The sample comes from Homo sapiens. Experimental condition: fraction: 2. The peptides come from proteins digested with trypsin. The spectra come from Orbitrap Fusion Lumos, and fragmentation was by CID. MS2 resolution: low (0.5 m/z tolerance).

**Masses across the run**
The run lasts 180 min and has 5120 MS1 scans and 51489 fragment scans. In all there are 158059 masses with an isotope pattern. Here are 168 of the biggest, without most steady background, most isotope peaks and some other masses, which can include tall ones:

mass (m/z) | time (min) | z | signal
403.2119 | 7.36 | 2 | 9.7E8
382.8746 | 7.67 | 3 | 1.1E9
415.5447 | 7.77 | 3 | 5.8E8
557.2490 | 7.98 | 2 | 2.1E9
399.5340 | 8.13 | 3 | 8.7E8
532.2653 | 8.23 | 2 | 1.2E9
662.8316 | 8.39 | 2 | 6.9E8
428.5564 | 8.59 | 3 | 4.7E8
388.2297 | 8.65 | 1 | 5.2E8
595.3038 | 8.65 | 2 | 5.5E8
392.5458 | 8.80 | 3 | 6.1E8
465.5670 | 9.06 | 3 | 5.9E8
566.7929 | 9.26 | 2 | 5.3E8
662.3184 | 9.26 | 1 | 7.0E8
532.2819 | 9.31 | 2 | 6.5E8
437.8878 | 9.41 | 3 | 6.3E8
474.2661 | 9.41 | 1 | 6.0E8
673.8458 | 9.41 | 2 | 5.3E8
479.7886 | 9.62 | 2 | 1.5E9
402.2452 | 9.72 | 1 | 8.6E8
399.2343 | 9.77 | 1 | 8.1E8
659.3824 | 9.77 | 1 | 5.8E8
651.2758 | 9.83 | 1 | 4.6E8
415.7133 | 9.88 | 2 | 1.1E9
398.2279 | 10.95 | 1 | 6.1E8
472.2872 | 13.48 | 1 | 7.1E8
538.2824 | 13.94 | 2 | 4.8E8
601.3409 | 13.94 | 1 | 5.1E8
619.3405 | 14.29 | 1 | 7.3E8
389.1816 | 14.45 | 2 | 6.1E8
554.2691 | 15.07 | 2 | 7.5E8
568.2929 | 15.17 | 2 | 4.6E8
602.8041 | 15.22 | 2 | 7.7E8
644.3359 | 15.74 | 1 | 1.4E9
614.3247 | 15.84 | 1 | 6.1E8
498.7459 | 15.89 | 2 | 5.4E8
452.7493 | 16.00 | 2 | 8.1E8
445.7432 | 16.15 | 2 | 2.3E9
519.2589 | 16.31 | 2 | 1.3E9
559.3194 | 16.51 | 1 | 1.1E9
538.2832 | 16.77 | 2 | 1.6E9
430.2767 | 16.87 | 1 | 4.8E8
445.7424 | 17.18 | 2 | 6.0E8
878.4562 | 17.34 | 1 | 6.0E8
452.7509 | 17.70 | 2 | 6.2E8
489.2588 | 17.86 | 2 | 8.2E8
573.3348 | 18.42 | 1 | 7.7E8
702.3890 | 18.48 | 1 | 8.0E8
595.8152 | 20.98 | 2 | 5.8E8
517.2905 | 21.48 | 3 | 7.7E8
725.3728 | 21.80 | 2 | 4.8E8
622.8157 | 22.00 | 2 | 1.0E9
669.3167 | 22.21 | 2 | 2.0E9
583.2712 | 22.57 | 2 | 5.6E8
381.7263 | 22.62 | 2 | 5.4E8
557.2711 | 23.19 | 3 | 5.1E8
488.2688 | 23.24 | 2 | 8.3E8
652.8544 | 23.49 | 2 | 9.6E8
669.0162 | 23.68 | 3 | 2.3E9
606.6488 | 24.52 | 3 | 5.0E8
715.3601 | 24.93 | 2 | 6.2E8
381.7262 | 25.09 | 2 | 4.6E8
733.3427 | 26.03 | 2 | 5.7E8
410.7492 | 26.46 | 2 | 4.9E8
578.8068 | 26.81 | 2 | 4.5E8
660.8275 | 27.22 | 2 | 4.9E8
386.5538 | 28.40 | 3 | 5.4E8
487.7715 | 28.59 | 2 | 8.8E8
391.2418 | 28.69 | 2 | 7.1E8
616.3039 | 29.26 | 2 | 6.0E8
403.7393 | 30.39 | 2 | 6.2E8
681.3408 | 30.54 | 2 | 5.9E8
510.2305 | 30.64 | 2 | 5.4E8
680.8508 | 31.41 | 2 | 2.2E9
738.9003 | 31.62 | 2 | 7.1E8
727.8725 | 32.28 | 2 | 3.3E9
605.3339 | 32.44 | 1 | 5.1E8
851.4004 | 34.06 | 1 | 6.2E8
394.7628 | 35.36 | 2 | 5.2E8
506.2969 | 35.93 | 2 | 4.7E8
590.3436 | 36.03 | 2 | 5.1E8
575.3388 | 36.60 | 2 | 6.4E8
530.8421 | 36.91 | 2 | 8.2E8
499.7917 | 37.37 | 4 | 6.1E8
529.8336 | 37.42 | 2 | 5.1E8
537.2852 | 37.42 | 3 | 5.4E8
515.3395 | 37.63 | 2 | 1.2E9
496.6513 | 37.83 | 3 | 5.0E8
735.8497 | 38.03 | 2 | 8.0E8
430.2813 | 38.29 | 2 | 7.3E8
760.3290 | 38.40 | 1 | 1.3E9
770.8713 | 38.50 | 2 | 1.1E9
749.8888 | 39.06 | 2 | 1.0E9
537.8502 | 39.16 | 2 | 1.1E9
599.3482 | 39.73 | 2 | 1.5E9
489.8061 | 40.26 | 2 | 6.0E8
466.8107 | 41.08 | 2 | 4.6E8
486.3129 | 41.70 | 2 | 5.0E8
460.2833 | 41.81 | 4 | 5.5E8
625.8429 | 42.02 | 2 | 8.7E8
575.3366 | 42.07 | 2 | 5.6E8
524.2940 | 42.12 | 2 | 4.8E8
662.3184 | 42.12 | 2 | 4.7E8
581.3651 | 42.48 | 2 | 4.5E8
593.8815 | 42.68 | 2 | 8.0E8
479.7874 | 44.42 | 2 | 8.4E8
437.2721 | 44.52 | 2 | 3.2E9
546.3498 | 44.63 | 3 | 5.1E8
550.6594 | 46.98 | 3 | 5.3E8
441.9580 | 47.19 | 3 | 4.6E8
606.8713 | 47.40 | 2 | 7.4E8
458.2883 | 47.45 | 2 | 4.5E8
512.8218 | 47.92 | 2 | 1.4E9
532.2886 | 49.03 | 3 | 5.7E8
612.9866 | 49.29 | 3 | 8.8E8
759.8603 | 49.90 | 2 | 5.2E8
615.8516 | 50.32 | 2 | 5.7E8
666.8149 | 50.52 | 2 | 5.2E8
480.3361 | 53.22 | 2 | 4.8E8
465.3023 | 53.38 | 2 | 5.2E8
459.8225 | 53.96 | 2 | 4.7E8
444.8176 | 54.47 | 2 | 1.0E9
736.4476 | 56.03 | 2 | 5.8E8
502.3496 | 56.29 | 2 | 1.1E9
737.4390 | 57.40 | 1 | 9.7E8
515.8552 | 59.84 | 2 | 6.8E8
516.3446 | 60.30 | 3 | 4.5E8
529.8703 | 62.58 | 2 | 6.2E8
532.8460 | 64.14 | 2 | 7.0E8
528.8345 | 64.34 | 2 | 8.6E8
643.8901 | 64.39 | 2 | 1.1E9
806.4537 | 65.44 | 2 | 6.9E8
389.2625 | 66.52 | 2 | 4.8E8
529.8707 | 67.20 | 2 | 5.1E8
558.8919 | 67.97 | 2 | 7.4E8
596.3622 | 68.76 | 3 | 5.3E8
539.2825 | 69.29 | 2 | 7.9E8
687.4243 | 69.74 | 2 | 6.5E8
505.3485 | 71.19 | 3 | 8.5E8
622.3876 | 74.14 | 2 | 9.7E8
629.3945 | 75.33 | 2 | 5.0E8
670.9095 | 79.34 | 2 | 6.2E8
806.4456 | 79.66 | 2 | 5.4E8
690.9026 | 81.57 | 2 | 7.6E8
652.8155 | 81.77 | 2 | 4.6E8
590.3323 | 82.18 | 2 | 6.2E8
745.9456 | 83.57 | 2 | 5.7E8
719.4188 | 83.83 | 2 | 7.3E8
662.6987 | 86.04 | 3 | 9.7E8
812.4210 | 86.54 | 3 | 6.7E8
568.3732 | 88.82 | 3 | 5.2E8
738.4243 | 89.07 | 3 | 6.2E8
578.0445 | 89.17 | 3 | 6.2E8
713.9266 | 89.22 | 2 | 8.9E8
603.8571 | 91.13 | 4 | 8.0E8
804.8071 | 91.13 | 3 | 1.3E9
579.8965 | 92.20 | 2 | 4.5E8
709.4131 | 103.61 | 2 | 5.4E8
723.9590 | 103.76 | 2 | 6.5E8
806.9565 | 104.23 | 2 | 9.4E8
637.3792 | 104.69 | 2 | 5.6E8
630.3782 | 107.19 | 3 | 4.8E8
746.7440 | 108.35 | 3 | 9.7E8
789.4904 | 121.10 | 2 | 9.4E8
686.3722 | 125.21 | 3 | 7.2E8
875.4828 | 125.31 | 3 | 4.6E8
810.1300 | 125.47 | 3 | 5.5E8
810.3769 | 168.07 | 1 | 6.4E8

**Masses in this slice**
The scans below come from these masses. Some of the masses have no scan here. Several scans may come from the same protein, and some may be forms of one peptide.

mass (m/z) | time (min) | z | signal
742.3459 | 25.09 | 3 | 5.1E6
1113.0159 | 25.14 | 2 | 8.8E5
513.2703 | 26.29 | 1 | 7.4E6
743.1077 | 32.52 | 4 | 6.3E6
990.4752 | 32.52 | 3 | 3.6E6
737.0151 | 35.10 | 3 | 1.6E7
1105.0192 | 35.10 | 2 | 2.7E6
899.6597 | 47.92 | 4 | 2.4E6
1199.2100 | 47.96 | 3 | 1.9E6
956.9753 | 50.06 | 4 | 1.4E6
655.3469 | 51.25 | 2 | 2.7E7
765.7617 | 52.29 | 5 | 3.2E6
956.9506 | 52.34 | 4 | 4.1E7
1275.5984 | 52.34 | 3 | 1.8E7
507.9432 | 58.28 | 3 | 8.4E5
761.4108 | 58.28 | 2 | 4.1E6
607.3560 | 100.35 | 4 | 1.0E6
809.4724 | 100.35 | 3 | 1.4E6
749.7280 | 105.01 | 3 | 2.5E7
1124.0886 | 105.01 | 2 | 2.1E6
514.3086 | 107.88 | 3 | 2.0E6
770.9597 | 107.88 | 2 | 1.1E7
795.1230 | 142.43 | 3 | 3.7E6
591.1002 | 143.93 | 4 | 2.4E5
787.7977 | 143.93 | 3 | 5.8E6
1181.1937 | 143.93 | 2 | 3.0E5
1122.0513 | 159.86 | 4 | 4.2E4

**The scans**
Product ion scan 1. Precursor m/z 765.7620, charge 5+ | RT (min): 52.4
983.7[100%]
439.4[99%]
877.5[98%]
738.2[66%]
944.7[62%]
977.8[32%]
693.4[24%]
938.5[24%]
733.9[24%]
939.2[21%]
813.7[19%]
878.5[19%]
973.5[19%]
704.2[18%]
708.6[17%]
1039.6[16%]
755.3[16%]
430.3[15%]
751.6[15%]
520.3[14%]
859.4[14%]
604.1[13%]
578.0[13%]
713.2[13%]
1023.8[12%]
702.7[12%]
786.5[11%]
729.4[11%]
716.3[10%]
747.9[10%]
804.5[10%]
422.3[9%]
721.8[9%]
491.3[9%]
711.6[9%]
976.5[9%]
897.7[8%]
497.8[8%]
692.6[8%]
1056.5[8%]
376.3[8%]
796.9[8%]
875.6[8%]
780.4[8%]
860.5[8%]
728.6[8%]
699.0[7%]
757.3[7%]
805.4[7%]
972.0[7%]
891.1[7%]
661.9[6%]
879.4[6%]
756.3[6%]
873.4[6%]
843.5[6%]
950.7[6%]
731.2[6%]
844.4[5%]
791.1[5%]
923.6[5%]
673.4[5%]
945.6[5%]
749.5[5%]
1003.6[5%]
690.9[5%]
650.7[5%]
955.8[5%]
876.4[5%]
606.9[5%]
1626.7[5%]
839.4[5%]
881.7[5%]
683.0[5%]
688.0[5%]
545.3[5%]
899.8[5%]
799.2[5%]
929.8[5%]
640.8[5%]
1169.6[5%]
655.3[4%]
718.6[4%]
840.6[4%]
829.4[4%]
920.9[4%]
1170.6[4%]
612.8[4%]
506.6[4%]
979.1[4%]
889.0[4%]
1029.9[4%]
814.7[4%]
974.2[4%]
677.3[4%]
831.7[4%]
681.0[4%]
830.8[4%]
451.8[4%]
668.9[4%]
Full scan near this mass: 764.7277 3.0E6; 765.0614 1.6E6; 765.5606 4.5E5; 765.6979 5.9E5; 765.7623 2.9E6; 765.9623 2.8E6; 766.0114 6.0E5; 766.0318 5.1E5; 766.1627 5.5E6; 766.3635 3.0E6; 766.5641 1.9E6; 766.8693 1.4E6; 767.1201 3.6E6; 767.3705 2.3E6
Fragment ions:
376.3: y1
491.3: y2
693.4: y4
780.4: y5
877.5: y6
439.4: y6++
976.5: y7
711.6: y12++
1023.8: y18++
786.5: b5
843.5: b6
422.3: b6++
1039.6: b8
520.3: b8++
813.7: b14++
939.2: b17++
859.4: y6-H2O
860.5: y6-H2O M+1
878.5: y6 M+1
Matches:
1) [TMT6plex]-NAEQNGPVDGQGDNPGPQAAEQGTDTAVPSDSDK[TMT6plex] (90%)

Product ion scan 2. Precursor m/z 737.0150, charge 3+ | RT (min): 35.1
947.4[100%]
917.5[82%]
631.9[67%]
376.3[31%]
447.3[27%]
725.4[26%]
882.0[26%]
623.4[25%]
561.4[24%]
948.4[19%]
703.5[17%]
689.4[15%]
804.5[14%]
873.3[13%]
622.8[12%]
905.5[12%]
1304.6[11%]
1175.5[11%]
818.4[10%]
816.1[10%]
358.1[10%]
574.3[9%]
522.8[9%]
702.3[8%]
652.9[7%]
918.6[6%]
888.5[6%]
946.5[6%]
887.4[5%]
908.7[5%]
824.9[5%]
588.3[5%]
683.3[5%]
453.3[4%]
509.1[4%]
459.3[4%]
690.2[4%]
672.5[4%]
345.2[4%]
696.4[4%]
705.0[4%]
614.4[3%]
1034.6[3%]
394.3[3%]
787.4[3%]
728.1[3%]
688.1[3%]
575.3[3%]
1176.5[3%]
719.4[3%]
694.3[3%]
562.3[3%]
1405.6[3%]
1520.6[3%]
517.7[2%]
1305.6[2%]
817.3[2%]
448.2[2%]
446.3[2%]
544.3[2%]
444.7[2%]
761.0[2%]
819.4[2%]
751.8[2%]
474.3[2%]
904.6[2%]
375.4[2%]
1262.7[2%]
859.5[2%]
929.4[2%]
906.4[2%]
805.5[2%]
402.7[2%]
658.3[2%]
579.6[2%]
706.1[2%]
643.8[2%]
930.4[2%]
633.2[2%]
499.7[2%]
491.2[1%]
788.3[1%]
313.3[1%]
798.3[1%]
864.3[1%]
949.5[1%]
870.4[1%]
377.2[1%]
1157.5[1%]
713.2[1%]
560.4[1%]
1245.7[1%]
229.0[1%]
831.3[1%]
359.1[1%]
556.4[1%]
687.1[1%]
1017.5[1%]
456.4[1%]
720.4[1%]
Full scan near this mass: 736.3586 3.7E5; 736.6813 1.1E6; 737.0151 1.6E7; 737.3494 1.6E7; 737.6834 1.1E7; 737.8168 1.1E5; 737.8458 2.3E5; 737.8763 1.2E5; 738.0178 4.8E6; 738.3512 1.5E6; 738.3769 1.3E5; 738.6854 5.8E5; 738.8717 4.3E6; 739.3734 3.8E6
Fragment ions:
376.3: y1
447.3: y2
561.4: y3
804.5: y5
905.5: y6
453.3: y6++
1034.6: y7
1262.7: y9
631.9: y9++
696.4: y10++
446.3: b2
818.4: b5
947.4: b6
522.8: b7++
1175.5: b8
588.3: b8++
1304.6: b9
652.9: b9++
1405.6: b10
703.5: b10++
1520.6: b11
824.9: b12++
882.0: b13++
917.5: b14++
544.3: y3-NH3
787.4: y5-NH3
887.4: y6-H2O
888.5: y6-NH3
574.3: y8-H2O++
622.8: y9-H2O++
694.3: b10-H2O++
816.1: b12-H2O++
689.4: b4 or y4
377.2: y1 M+1
448.2: y2 M+1
562.3: y3 M+1
788.3: y5-NH3 M+1
805.5: y5 M+1
819.4: b5 M+1
906.4: y6 M+1
948.4: b6 M+1
1176.5: b8 M+1
1305.6: b9 M+1
Matches:
1) [TMT6plex]-SEENEEPMETDQNAK[TMT6plex] (99%)

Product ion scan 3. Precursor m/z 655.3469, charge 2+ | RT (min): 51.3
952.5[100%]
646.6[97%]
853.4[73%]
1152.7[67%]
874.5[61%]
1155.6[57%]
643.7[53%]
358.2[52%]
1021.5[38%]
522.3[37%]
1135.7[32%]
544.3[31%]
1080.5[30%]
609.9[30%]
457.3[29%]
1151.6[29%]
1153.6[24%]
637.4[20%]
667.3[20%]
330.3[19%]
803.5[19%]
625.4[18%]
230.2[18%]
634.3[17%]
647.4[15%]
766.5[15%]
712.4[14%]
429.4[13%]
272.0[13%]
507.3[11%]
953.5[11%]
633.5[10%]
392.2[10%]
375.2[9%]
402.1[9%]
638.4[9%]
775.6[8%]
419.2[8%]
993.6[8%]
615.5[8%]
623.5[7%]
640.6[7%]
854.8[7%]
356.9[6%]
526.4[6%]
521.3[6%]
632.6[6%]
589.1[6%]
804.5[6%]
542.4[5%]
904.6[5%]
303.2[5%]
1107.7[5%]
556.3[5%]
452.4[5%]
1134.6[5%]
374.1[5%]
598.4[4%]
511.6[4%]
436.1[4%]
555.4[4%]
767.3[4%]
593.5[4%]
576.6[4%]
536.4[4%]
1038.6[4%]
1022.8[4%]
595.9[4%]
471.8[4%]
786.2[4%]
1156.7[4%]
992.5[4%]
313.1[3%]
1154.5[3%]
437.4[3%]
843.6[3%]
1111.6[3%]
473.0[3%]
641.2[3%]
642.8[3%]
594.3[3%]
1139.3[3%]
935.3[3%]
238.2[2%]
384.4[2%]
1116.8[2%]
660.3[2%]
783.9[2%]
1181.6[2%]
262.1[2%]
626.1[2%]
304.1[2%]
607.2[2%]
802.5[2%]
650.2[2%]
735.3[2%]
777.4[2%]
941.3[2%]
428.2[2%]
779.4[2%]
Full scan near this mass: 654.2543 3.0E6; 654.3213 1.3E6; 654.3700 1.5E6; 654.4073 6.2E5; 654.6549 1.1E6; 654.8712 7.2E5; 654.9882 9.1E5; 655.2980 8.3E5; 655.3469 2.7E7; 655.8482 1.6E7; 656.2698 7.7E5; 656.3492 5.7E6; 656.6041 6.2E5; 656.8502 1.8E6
Fragment ions:
507.3: y4
667.3: y5
766.5: y6
853.4: y7
952.5: y8
358.2: b1
457.3: b2
544.3: b3
803.5: b5
874.5: b6
1021.5: b7
1135.7: b8
419.2: y3-NH3
526.4: b3-H2O
625.4: b4-H2O
330.3: a1
429.4: a2
615.5: a4
993.6: a7
646.6: parent-H2O++
804.5: b5 M+1
953.5: y8 M+1
Matches:
1) [TMT6plex]-QVSVC[Carbamidomethyl]AFNR (99%)

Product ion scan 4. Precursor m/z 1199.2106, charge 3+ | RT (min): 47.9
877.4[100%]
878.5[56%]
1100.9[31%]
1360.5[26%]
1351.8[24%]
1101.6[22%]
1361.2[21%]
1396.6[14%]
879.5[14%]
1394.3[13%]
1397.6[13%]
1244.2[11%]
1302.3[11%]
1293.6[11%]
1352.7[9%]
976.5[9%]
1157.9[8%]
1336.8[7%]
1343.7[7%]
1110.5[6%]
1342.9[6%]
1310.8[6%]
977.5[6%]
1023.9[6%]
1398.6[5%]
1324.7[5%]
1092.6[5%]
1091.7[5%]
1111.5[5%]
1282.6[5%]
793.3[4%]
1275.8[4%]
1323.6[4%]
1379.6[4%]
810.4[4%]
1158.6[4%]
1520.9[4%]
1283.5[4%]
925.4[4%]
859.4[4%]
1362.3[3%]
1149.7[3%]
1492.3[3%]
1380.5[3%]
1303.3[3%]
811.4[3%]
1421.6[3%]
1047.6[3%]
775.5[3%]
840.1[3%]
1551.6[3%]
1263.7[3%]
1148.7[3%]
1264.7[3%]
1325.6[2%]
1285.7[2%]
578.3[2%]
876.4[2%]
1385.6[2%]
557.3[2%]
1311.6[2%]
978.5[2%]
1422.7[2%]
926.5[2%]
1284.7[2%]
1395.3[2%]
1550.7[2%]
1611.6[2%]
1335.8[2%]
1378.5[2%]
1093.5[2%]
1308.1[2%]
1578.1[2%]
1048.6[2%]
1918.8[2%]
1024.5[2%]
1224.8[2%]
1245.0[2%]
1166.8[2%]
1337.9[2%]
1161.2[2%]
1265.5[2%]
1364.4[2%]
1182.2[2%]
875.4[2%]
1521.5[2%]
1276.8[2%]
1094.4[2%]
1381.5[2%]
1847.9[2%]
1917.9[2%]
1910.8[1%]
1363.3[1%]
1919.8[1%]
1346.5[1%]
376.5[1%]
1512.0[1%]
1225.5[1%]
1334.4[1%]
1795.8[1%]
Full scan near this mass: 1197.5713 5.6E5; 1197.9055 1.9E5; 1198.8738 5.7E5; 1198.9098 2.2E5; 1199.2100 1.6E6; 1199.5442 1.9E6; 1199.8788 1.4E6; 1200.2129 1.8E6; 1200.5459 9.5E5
Against scan 1, this peptide measures about 229.16 Da lighter. Recurring here: scan 1's y6 and y7. Shifted by that mass: scan 1's b5 to 557.3, b8 to 810.4.
Fragment ions:
578.3: y3
877.4: y6
976.5: y7
1047.6: y8
1263.7: y10
1421.6: y12
775.5: y13++
840.1: y14++
1100.9: y20++
557.3: b5
810.4: b8
925.4: b9
1110.5: b11
1282.6: b13
1396.6: b14
1310.8: b27++
1360.5: b28++
859.4: y6-H2O
793.3: b8-NH3
1379.6: b14-NH3
878.5: y6 M+1
926.5: b9 M+1
977.5: y7 M+1
1048.6: y8 M+1
1111.5: b11 M+1
1264.7: y10 M+1
1283.5: b13 M+1
1380.5: b14-NH3 M+1
1397.6: b14 M+1
1422.7: y12 M+1
Matches:
1) NAEQNGPVDGQGDNPGPQAAEQGTDTAVPSDSDK[TMT6plex] (99%)

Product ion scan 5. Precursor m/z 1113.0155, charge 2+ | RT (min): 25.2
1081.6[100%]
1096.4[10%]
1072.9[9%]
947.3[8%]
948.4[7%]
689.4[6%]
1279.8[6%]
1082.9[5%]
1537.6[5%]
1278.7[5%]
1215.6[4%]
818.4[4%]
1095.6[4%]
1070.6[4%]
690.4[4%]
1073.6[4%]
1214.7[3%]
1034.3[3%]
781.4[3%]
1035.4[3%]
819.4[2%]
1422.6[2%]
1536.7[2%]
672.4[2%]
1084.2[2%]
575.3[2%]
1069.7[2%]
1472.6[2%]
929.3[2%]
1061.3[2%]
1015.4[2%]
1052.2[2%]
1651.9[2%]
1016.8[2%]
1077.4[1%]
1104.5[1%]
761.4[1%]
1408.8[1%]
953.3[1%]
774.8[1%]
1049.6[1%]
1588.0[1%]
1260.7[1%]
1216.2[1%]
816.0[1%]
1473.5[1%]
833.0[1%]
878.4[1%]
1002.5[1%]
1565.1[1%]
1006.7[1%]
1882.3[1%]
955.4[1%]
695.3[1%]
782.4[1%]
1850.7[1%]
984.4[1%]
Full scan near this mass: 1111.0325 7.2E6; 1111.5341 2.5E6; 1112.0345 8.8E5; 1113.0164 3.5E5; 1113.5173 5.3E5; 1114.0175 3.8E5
Relative to scan 2, this peptide measures about 15.99 Da heavier. Shared peaks include scan 2's b5 and b6. Shifted by that mass: scan 2's y9 to 1278.7.
Fragment ions:
1278.7: y9
818.4: b5
947.3: b6
819.4: b5 M+1
Matches:
1) [TMT6plex]-SEENEEPM[Oxidation]ETDQNAK[TMT6plex] (90%)

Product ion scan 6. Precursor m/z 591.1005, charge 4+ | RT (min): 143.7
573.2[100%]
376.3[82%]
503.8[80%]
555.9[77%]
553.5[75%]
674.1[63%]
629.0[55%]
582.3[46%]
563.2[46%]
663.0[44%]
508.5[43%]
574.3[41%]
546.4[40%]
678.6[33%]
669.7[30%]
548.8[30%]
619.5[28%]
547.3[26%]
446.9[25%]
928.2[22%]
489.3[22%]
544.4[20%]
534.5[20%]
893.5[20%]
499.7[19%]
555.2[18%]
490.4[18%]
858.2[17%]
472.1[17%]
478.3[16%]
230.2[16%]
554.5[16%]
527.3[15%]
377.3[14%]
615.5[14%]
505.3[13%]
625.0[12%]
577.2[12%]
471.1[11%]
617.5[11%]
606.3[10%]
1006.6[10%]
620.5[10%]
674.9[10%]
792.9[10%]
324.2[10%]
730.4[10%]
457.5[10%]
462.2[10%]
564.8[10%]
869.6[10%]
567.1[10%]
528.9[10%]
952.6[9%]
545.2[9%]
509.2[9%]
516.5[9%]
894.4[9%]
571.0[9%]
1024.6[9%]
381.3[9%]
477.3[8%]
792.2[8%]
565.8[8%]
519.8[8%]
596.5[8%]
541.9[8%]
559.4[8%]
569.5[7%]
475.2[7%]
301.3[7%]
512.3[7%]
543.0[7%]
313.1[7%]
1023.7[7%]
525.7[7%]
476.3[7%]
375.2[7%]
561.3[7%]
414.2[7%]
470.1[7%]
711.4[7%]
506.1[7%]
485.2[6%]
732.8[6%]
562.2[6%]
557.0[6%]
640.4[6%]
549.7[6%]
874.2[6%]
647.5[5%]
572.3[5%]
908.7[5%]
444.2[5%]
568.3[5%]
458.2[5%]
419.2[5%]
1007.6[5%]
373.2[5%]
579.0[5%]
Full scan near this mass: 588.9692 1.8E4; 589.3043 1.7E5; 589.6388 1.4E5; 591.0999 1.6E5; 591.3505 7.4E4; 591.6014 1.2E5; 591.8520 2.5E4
Fragment ions:
376.3: y1
489.3: y2
546.4: y3
647.5: y4
324.2: y4++
508.5: y8++
629.0: y10++
678.6: y11++
874.2: y14++
544.4: b3
615.5: b4
893.5: b6
1006.6: b7
553.5: b8++
617.5: b9++
674.1: b10++
858.2: b14++
414.2: b2-NH3
928.2: b16-H2O++
377.3: y1 M+1
545.2: b3 M+1
894.4: b6 M+1
1007.6: b7 M+1
Matches:
1) [TMT6plex]-SNLAYDIVQLPTGLTGIK[TMT6plex] (99%)

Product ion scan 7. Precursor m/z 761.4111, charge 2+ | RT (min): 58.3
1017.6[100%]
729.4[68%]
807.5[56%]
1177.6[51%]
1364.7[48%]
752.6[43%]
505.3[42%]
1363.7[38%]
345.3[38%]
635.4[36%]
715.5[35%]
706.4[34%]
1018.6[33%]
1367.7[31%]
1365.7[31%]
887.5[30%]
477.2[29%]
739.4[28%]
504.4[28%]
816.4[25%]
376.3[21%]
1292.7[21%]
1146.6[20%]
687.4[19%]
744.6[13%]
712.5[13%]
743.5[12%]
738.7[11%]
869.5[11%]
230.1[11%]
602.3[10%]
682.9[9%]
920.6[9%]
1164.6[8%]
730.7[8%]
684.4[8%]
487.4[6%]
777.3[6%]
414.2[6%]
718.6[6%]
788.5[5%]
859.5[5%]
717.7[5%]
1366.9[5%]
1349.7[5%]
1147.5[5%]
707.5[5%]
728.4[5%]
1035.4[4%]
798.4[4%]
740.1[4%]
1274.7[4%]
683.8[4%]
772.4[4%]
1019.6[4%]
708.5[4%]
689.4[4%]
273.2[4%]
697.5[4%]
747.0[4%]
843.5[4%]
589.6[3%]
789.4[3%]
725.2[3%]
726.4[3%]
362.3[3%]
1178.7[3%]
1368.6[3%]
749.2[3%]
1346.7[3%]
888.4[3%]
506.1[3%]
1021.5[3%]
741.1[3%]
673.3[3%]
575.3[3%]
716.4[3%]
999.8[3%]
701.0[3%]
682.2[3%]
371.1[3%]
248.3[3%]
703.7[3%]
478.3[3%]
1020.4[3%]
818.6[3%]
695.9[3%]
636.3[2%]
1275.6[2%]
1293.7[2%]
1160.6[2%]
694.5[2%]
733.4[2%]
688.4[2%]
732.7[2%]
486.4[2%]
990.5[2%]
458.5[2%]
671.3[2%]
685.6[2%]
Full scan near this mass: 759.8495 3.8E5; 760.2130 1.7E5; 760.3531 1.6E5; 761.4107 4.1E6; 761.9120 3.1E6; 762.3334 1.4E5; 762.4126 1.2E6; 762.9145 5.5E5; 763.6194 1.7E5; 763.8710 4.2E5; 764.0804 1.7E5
Fragment ions:
376.3: y1
504.4: y2
635.4: y3
706.4: y4
807.5: y5
920.6: y6
1017.6: y7
1177.6: y8
345.3: b1
505.3: b2
602.3: b3
715.5: b4
816.4: b5
887.5: b6
1146.6: b8
486.4: y2-H2O
689.4: y4-NH3
798.4: b5-H2O
869.5: b6-H2O
477.2: a2
687.4: a4
859.5: a6
990.5: a7
752.6: parent-H2O++
506.1: b2 M+1
636.3: y3 M+1
707.5: y4 M+1
716.4: b4 M+1
888.4: b6 M+1
1147.5: b8 M+1
1178.7: y8 M+1
Matches:
1) [TMT6plex]-DC[Carbamidomethyl]PITAMQK[TMT6plex] (99%)

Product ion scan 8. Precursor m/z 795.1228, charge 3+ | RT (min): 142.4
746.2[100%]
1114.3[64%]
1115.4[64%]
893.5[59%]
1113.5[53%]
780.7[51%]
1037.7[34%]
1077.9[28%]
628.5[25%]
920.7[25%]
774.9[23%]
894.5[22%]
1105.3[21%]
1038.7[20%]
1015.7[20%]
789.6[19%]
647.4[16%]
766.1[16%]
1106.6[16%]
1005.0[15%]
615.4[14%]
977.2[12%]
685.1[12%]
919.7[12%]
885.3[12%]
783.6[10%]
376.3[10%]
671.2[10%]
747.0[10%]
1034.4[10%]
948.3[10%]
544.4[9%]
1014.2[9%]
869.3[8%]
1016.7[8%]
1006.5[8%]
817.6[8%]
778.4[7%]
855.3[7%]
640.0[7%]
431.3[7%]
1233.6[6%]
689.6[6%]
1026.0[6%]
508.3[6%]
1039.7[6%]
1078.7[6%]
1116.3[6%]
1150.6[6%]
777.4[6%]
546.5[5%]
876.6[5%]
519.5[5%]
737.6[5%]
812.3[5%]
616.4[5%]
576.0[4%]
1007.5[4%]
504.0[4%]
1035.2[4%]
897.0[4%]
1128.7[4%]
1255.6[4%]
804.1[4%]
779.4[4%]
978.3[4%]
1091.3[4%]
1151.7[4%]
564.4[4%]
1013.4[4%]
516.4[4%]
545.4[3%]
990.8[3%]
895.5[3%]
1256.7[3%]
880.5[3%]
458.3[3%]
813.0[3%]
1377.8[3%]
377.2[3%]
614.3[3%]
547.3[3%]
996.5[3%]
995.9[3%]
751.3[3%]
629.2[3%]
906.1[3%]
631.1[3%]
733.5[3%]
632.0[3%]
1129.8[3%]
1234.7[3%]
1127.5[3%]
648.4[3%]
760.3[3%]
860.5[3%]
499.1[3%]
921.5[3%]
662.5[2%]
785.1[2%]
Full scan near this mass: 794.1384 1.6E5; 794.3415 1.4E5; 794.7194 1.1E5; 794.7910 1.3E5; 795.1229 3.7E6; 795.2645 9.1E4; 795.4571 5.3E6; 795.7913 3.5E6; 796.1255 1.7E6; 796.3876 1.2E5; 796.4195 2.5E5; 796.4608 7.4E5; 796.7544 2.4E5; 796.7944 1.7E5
Fragment ions: no assignments
Matches: unassigned

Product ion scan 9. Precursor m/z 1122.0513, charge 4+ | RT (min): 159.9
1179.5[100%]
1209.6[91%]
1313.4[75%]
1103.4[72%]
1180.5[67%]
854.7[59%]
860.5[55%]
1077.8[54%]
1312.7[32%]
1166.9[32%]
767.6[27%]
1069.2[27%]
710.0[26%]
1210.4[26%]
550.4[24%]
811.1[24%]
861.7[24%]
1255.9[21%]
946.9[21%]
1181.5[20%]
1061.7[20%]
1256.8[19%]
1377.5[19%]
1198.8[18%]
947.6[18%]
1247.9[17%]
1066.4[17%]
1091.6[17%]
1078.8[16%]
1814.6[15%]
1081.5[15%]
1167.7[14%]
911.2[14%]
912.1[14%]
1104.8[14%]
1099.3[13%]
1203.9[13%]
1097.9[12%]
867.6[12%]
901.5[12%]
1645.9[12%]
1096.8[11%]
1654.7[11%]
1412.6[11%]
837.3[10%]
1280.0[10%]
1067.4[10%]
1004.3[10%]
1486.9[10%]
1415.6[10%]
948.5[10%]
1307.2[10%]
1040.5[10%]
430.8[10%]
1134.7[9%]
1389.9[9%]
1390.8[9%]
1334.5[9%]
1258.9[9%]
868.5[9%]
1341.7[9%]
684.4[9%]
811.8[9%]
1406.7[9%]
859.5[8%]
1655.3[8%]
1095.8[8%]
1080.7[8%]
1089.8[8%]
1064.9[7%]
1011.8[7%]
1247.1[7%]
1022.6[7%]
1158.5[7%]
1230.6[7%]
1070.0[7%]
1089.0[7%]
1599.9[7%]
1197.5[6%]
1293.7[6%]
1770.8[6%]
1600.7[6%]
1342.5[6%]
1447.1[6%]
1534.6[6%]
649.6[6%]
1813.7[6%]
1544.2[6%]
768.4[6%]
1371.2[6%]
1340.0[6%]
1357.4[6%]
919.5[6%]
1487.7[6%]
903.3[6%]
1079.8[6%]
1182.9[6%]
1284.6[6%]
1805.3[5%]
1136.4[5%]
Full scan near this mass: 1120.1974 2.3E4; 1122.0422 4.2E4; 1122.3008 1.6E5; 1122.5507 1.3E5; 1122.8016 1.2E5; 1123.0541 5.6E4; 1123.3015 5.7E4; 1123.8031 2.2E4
Fragment ions:
550.4: y3
649.6: y4
860.5: y6
430.8: y6++
947.6: y7
1061.7: y8
710.0: y9++
767.6: y10++
811.1: y11++
854.7: y12++
911.2: y13++
1004.3: y15++
1077.8: y16++
1255.9: y19++
1412.6: y22++
1103.4: y26+++
919.5: b5
1066.4: b6
1179.5: b7
1166.9: b17++
1389.9: b21++
901.5: b5-H2O
1081.5: b7-H3PO4
1097.9: parent-H3PO4++++
861.7: y6 M+1
948.5: y7 M+1
1067.4: b6 M+1
1180.5: b7 M+1
Matches:
1) [TMT6plex]-SFC[Carbamidomethyl]S[Phospho]QFLPEEQAEIDQLFDALSSDK[TMT6plex]NSPNVSSK[TMT6plex] (60%)
2) [TMT6plex]-S[Phospho]FC[Carbamidomethyl]SQFLPEEQAEIDQLFDALSSDK[TMT6plex]NSPNVSSK[TMT6plex] (35%)
These differ only in where the modification sits.

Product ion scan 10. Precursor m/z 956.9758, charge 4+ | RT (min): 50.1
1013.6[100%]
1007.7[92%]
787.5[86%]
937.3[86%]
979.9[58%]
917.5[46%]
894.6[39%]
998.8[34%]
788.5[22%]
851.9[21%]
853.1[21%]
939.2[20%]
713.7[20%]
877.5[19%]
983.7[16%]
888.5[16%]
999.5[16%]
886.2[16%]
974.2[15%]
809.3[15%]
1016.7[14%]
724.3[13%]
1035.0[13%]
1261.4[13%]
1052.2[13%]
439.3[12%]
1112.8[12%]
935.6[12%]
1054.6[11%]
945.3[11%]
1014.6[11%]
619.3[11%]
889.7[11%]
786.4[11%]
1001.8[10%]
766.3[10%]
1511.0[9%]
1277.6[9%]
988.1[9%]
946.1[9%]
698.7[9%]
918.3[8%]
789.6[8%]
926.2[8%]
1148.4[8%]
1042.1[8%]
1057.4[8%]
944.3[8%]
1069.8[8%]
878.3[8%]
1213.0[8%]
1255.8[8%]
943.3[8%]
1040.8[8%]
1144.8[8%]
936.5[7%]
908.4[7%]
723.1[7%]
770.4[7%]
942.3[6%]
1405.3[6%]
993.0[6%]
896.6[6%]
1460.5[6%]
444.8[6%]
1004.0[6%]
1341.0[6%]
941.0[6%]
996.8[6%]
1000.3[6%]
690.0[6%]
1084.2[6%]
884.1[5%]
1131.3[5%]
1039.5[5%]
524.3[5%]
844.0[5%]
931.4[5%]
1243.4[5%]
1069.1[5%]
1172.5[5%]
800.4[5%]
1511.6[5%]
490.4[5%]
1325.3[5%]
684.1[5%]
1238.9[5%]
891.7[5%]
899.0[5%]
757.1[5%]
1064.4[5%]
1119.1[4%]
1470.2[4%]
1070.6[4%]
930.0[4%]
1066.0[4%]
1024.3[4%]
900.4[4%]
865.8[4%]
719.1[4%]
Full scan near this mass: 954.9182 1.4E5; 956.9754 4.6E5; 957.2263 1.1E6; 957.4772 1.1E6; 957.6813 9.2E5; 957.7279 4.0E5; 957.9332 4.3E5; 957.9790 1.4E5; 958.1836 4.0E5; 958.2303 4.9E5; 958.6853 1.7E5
Fragment ions:
490.4: y2
619.3: y3
787.5: y5
888.5: y6
1016.7: y7
1144.8: y8
996.8: y15++
724.3: b8++
917.5: b11++
1084.2: b14++
766.3: b15+++
809.3: b16+++
1277.6: b17++
851.9: b17+++
894.6: b18+++
1405.3: b19++
937.3: b19+++
979.9: b20+++
1013.6: b21+++
1112.8: b24+++
999.5: y7-NH3
939.2: y14-H2O++
1052.2: y16-H2O++
1511.0: b21-H2O++
889.7: y6 M+1
Matches:
1) [TMT6plex]-EEEK[TMT6plex]MQVDQEEPHVEEQQQQTPAENK[TMT6plex] (99%)

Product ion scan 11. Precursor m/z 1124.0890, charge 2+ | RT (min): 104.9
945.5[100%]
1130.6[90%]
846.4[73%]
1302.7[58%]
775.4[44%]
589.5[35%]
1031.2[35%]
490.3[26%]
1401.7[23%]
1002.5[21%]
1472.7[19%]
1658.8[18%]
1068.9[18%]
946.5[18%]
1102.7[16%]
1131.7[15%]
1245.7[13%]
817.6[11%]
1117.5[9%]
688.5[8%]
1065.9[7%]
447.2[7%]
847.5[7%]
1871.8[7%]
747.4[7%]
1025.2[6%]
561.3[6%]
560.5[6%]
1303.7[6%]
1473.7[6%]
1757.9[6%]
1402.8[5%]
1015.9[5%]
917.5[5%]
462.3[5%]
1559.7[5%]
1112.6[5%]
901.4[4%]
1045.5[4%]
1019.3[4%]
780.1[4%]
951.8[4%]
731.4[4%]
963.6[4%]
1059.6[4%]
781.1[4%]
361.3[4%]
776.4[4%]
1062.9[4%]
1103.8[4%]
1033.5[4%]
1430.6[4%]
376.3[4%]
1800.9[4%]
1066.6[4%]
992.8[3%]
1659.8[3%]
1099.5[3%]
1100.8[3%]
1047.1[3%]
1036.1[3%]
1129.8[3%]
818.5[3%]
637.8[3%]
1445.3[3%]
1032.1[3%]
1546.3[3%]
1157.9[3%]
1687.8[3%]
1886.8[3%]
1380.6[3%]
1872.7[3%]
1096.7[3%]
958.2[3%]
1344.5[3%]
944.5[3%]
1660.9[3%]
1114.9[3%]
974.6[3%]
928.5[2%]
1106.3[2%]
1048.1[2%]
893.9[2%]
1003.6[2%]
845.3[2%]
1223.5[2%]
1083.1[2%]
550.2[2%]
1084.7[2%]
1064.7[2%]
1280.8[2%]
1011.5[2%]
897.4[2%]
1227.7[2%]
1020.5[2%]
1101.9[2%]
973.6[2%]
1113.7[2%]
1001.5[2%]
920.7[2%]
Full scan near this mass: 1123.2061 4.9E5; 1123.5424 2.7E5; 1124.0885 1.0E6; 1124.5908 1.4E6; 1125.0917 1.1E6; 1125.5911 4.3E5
Fragment ions:
376.3: y1
447.2: y2
560.5: y3
688.5: y4
817.6: y5
946.5: y6
1033.5: y7
1130.6: y8
1245.7: y9
1302.7: y10
1401.7: y11
1472.7: y12
1658.8: y13
1757.9: y14
361.3: b1
490.3: b2
589.5: b3
775.4: b4
846.4: b5
945.5: b6
1002.5: b7
1117.5: b8
1430.6: b11
1559.7: b12
1687.8: b13
1800.9: b14
1871.8: b15
1112.6: y8-H2O
1227.7: y9-H2O
1099.5: b8-H2O
462.3: a2
561.3: a3
747.4: a4
917.5: a6
776.4: b4 M+1
847.5: b5 M+1
1003.6: b7 M+1
1131.7: y8 M+1
1303.7: y10 M+1
1402.8: y11 M+1
1473.7: y12 M+1
1872.7: b15 M+1
Matches:
1) [TMT6plex]-MEVWAVGDPSEEQLAK[TMT6plex] (99%)

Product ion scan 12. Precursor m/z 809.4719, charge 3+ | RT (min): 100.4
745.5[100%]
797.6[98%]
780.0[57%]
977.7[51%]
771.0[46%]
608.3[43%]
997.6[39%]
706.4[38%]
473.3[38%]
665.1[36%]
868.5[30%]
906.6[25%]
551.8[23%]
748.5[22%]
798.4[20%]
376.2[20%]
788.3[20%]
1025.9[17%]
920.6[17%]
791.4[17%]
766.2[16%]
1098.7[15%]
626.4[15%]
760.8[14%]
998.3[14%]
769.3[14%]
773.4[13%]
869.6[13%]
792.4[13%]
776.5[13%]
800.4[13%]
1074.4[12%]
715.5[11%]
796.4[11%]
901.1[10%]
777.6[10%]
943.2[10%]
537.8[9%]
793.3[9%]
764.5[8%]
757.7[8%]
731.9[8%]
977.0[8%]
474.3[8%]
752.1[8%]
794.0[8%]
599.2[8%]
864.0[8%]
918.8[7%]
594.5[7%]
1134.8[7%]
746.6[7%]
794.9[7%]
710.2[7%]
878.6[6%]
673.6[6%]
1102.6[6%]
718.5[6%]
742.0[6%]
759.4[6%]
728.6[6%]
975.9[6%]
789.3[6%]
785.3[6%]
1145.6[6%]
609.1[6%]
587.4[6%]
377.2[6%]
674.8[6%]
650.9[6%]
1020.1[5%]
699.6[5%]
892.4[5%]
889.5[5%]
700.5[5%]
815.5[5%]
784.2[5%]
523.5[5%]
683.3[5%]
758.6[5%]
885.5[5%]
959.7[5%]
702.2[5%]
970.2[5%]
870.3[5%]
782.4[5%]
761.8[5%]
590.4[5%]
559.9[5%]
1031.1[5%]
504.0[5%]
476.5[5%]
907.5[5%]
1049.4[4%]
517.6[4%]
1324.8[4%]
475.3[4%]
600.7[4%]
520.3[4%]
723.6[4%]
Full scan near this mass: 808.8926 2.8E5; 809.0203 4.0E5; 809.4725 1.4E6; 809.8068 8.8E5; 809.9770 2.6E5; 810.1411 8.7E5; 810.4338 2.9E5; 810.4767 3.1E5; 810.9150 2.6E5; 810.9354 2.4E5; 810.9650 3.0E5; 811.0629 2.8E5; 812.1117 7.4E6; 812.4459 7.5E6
Fragment ions:
376.2: y1
473.3: y2
587.4: y3
797.6: y5
868.5: y6
997.6: y7
1098.7: y8
1324.8: y10
901.1: y14++
626.4: b4
1102.6: b8
551.8: b8++
665.1: b10++
715.5: b11++
780.0: b12++
815.5: b13++
864.0: b14++
920.6: b15++
977.7: b16++
1025.9: b17++
706.4: b11-H2O++
771.0: b12-H2O++
608.3: b9++ or b4-H2O
377.2: y1 M+1
474.3: y2 M+1
798.4: y5 M+1
869.6: y6 M+1
Matches:
1) [TMT6plex]-VAPEEHPILLTEAPLNPK[TMT6plex] (99%)

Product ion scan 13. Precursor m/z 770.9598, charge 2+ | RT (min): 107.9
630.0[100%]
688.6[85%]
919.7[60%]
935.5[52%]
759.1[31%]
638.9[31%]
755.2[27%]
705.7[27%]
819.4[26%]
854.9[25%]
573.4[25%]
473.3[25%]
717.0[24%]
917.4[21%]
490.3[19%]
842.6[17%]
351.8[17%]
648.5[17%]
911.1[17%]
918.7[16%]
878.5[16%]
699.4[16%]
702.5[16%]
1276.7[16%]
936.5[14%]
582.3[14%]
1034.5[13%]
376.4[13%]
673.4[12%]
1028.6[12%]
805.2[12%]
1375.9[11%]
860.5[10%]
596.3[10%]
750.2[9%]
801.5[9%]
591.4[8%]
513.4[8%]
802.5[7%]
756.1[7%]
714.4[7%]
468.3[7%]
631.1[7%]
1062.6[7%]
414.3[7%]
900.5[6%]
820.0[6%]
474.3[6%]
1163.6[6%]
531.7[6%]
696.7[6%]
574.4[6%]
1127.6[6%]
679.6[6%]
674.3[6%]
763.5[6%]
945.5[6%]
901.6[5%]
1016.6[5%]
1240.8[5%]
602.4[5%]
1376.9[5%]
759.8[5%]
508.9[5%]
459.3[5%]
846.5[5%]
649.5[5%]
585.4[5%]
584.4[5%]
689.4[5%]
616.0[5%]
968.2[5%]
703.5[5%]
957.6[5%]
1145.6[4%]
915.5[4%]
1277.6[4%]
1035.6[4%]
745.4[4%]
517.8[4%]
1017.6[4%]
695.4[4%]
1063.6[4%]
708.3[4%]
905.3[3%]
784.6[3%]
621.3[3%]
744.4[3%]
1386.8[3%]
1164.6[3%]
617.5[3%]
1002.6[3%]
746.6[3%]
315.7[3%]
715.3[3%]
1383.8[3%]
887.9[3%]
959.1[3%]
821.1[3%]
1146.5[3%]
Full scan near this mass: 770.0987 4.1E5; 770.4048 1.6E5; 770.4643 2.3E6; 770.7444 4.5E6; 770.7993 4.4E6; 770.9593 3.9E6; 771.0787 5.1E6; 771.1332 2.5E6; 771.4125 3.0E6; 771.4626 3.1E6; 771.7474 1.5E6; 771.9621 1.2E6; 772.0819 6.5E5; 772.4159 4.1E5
Fragment ions:
376.4: y1
596.3: y3
695.4: y4
842.6: y5
957.6: y6
1028.6: y7
1127.6: y8
1240.8: y9
414.3: b2
513.4: b3
584.4: b4
699.4: b5
846.5: b6
945.5: b7
1002.6: b8
Matches:
1) [TMT6plex]-ALVADFVGYK[TMT6plex] (90%)

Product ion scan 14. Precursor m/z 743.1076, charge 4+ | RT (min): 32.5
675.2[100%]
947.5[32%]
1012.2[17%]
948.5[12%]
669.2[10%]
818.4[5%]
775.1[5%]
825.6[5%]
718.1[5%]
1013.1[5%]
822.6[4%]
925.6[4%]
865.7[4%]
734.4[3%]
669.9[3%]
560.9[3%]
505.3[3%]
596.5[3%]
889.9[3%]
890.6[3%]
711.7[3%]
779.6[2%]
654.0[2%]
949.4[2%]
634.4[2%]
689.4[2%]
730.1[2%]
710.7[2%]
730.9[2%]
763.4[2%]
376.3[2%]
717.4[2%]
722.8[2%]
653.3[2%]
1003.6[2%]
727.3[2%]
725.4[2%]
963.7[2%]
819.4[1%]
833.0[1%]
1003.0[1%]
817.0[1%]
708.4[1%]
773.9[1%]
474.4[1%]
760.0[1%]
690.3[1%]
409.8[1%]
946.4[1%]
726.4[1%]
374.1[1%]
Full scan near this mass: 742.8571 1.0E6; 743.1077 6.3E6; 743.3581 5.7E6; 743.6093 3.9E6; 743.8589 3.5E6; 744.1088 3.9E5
Relative to scan 2, this peptide measures about 760.38 Da heavier. Recurring here: that scan's b5 and b6. Moved by the same mass, divided by the ion's charge: that scan's y9++ to 1012.2 (y13++ here).
Fragment ions:
505.3: y2
634.4: y3
560.9: y5++
775.1: y9++
825.6: y10++
1012.2: y13++
675.2: y13+++
689.4: b4
818.4: b5
947.5: b6
925.6: b14++
669.2: y13-H2O+++
690.3: b4 M+1
819.4: b5 M+1
948.5: b6 M+1
Matches:
1) [TMT6plex]-SEENEEPM[Oxidation]ETDQNAK[TMT6plex]EEEK[TMT6plex] (99%)

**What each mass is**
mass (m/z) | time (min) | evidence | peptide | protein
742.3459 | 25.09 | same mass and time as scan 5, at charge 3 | [TMT6plex]-SEENEEPM[Oxidation]ETDQNAK[TMT6plex] | HSPA4
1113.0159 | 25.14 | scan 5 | [TMT6plex]-SEENEEPM[Oxidation]ETDQNAK[TMT6plex] | HSPA4
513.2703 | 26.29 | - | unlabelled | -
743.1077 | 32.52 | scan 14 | [TMT6plex]-SEENEEPM[Oxidation]ETDQNAK[TMT6plex]EEEK[TMT6plex] | HSPA4
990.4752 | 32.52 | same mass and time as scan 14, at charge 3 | [TMT6plex]-SEENEEPM[Oxidation]ETDQNAK[TMT6plex]EEEK[TMT6plex] | HSPA4
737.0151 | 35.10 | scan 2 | [TMT6plex]-SEENEEPMETDQNAK[TMT6plex] | HSPA4
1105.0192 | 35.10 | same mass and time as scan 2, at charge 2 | [TMT6plex]-SEENEEPMETDQNAK[TMT6plex] | HSPA4
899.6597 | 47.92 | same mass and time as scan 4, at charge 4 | NAEQNGPVDGQGDNPGPQAAEQGTDTAVPSDSDK[TMT6plex] | HSPA4
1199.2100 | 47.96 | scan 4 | NAEQNGPVDGQGDNPGPQAAEQGTDTAVPSDSDK[TMT6plex] | HSPA4
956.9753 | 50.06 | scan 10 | [TMT6plex]-EEEK[TMT6plex]MQVDQEEPHVEEQQQQTPAENK[TMT6plex] | HSPA4
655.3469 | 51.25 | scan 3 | [TMT6plex]-QVSVC[Carbamidomethyl]AFNR | HSPA4
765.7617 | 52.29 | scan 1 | [TMT6plex]-NAEQNGPVDGQGDNPGPQAAEQGTDTAVPSDSDK[TMT6plex] | HSPA4
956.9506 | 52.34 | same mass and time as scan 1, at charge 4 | [TMT6plex]-NAEQNGPVDGQGDNPGPQAAEQGTDTAVPSDSDK[TMT6plex] | HSPA4
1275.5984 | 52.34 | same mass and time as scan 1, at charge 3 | [TMT6plex]-NAEQNGPVDGQGDNPGPQAAEQGTDTAVPSDSDK[TMT6plex] | HSPA4
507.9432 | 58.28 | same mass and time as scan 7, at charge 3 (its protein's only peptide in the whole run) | [TMT6plex]-DC[Carbamidomethyl]PITAMQK[TMT6plex] | CREB5 (rests on one peptide)
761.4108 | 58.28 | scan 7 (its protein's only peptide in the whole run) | [TMT6plex]-DC[Carbamidomethyl]PITAMQK[TMT6plex] | CREB5 (rests on one peptide)
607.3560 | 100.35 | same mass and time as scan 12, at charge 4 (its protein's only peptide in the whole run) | [TMT6plex]-VAPEEHPILLTEAPLNPK[TMT6plex] | POTEE (or a close relative) (rests on one peptide)
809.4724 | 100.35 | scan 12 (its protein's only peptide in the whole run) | [TMT6plex]-VAPEEHPILLTEAPLNPK[TMT6plex] | POTEE (or a close relative) (rests on one peptide)
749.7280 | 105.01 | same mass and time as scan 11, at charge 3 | [TMT6plex]-MEVWAVGDPSEEQLAK[TMT6plex] | MEAK7
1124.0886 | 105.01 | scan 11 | [TMT6plex]-MEVWAVGDPSEEQLAK[TMT6plex] | MEAK7
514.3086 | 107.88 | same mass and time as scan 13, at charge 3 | [TMT6plex]-ALVADFVGYK[TMT6plex] | BCL2L2 (or a close relative)
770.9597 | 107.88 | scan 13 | [TMT6plex]-ALVADFVGYK[TMT6plex] | BCL2L2 (or a close relative)
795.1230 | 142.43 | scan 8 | unlabelled | -
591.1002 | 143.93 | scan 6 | [TMT6plex]-SNLAYDIVQLPTGLTGIK[TMT6plex] | HSPA4
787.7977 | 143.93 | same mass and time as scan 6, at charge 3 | [TMT6plex]-SNLAYDIVQLPTGLTGIK[TMT6plex] | HSPA4
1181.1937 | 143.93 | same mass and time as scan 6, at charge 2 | [TMT6plex]-SNLAYDIVQLPTGLTGIK[TMT6plex] | HSPA4
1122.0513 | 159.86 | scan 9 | [TMT6plex]-SFC[Carbamidomethyl]S[Phospho]QFLPEEQAEIDQLFDALSSDK[TMT6plex]NSPNVSSK[TMT6plex] (site uncertain) | MEAK7

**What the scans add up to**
- Scans 1, 2, 3, 4, 5, 6, 10 and 14: 6 peptides of Heat shock 70 kDa protein 4 (HSPA4, P34932). These scans cover residues 85-102, 209-217, 503-543 and 799-832 of its 840 residues.
- Scans 9 and 11: 2 peptides of MTOR-associated protein MEAK7 (MEAK7, Q6P9B6). These scans cover residues 11-43 and 406-421 of its 456 residues.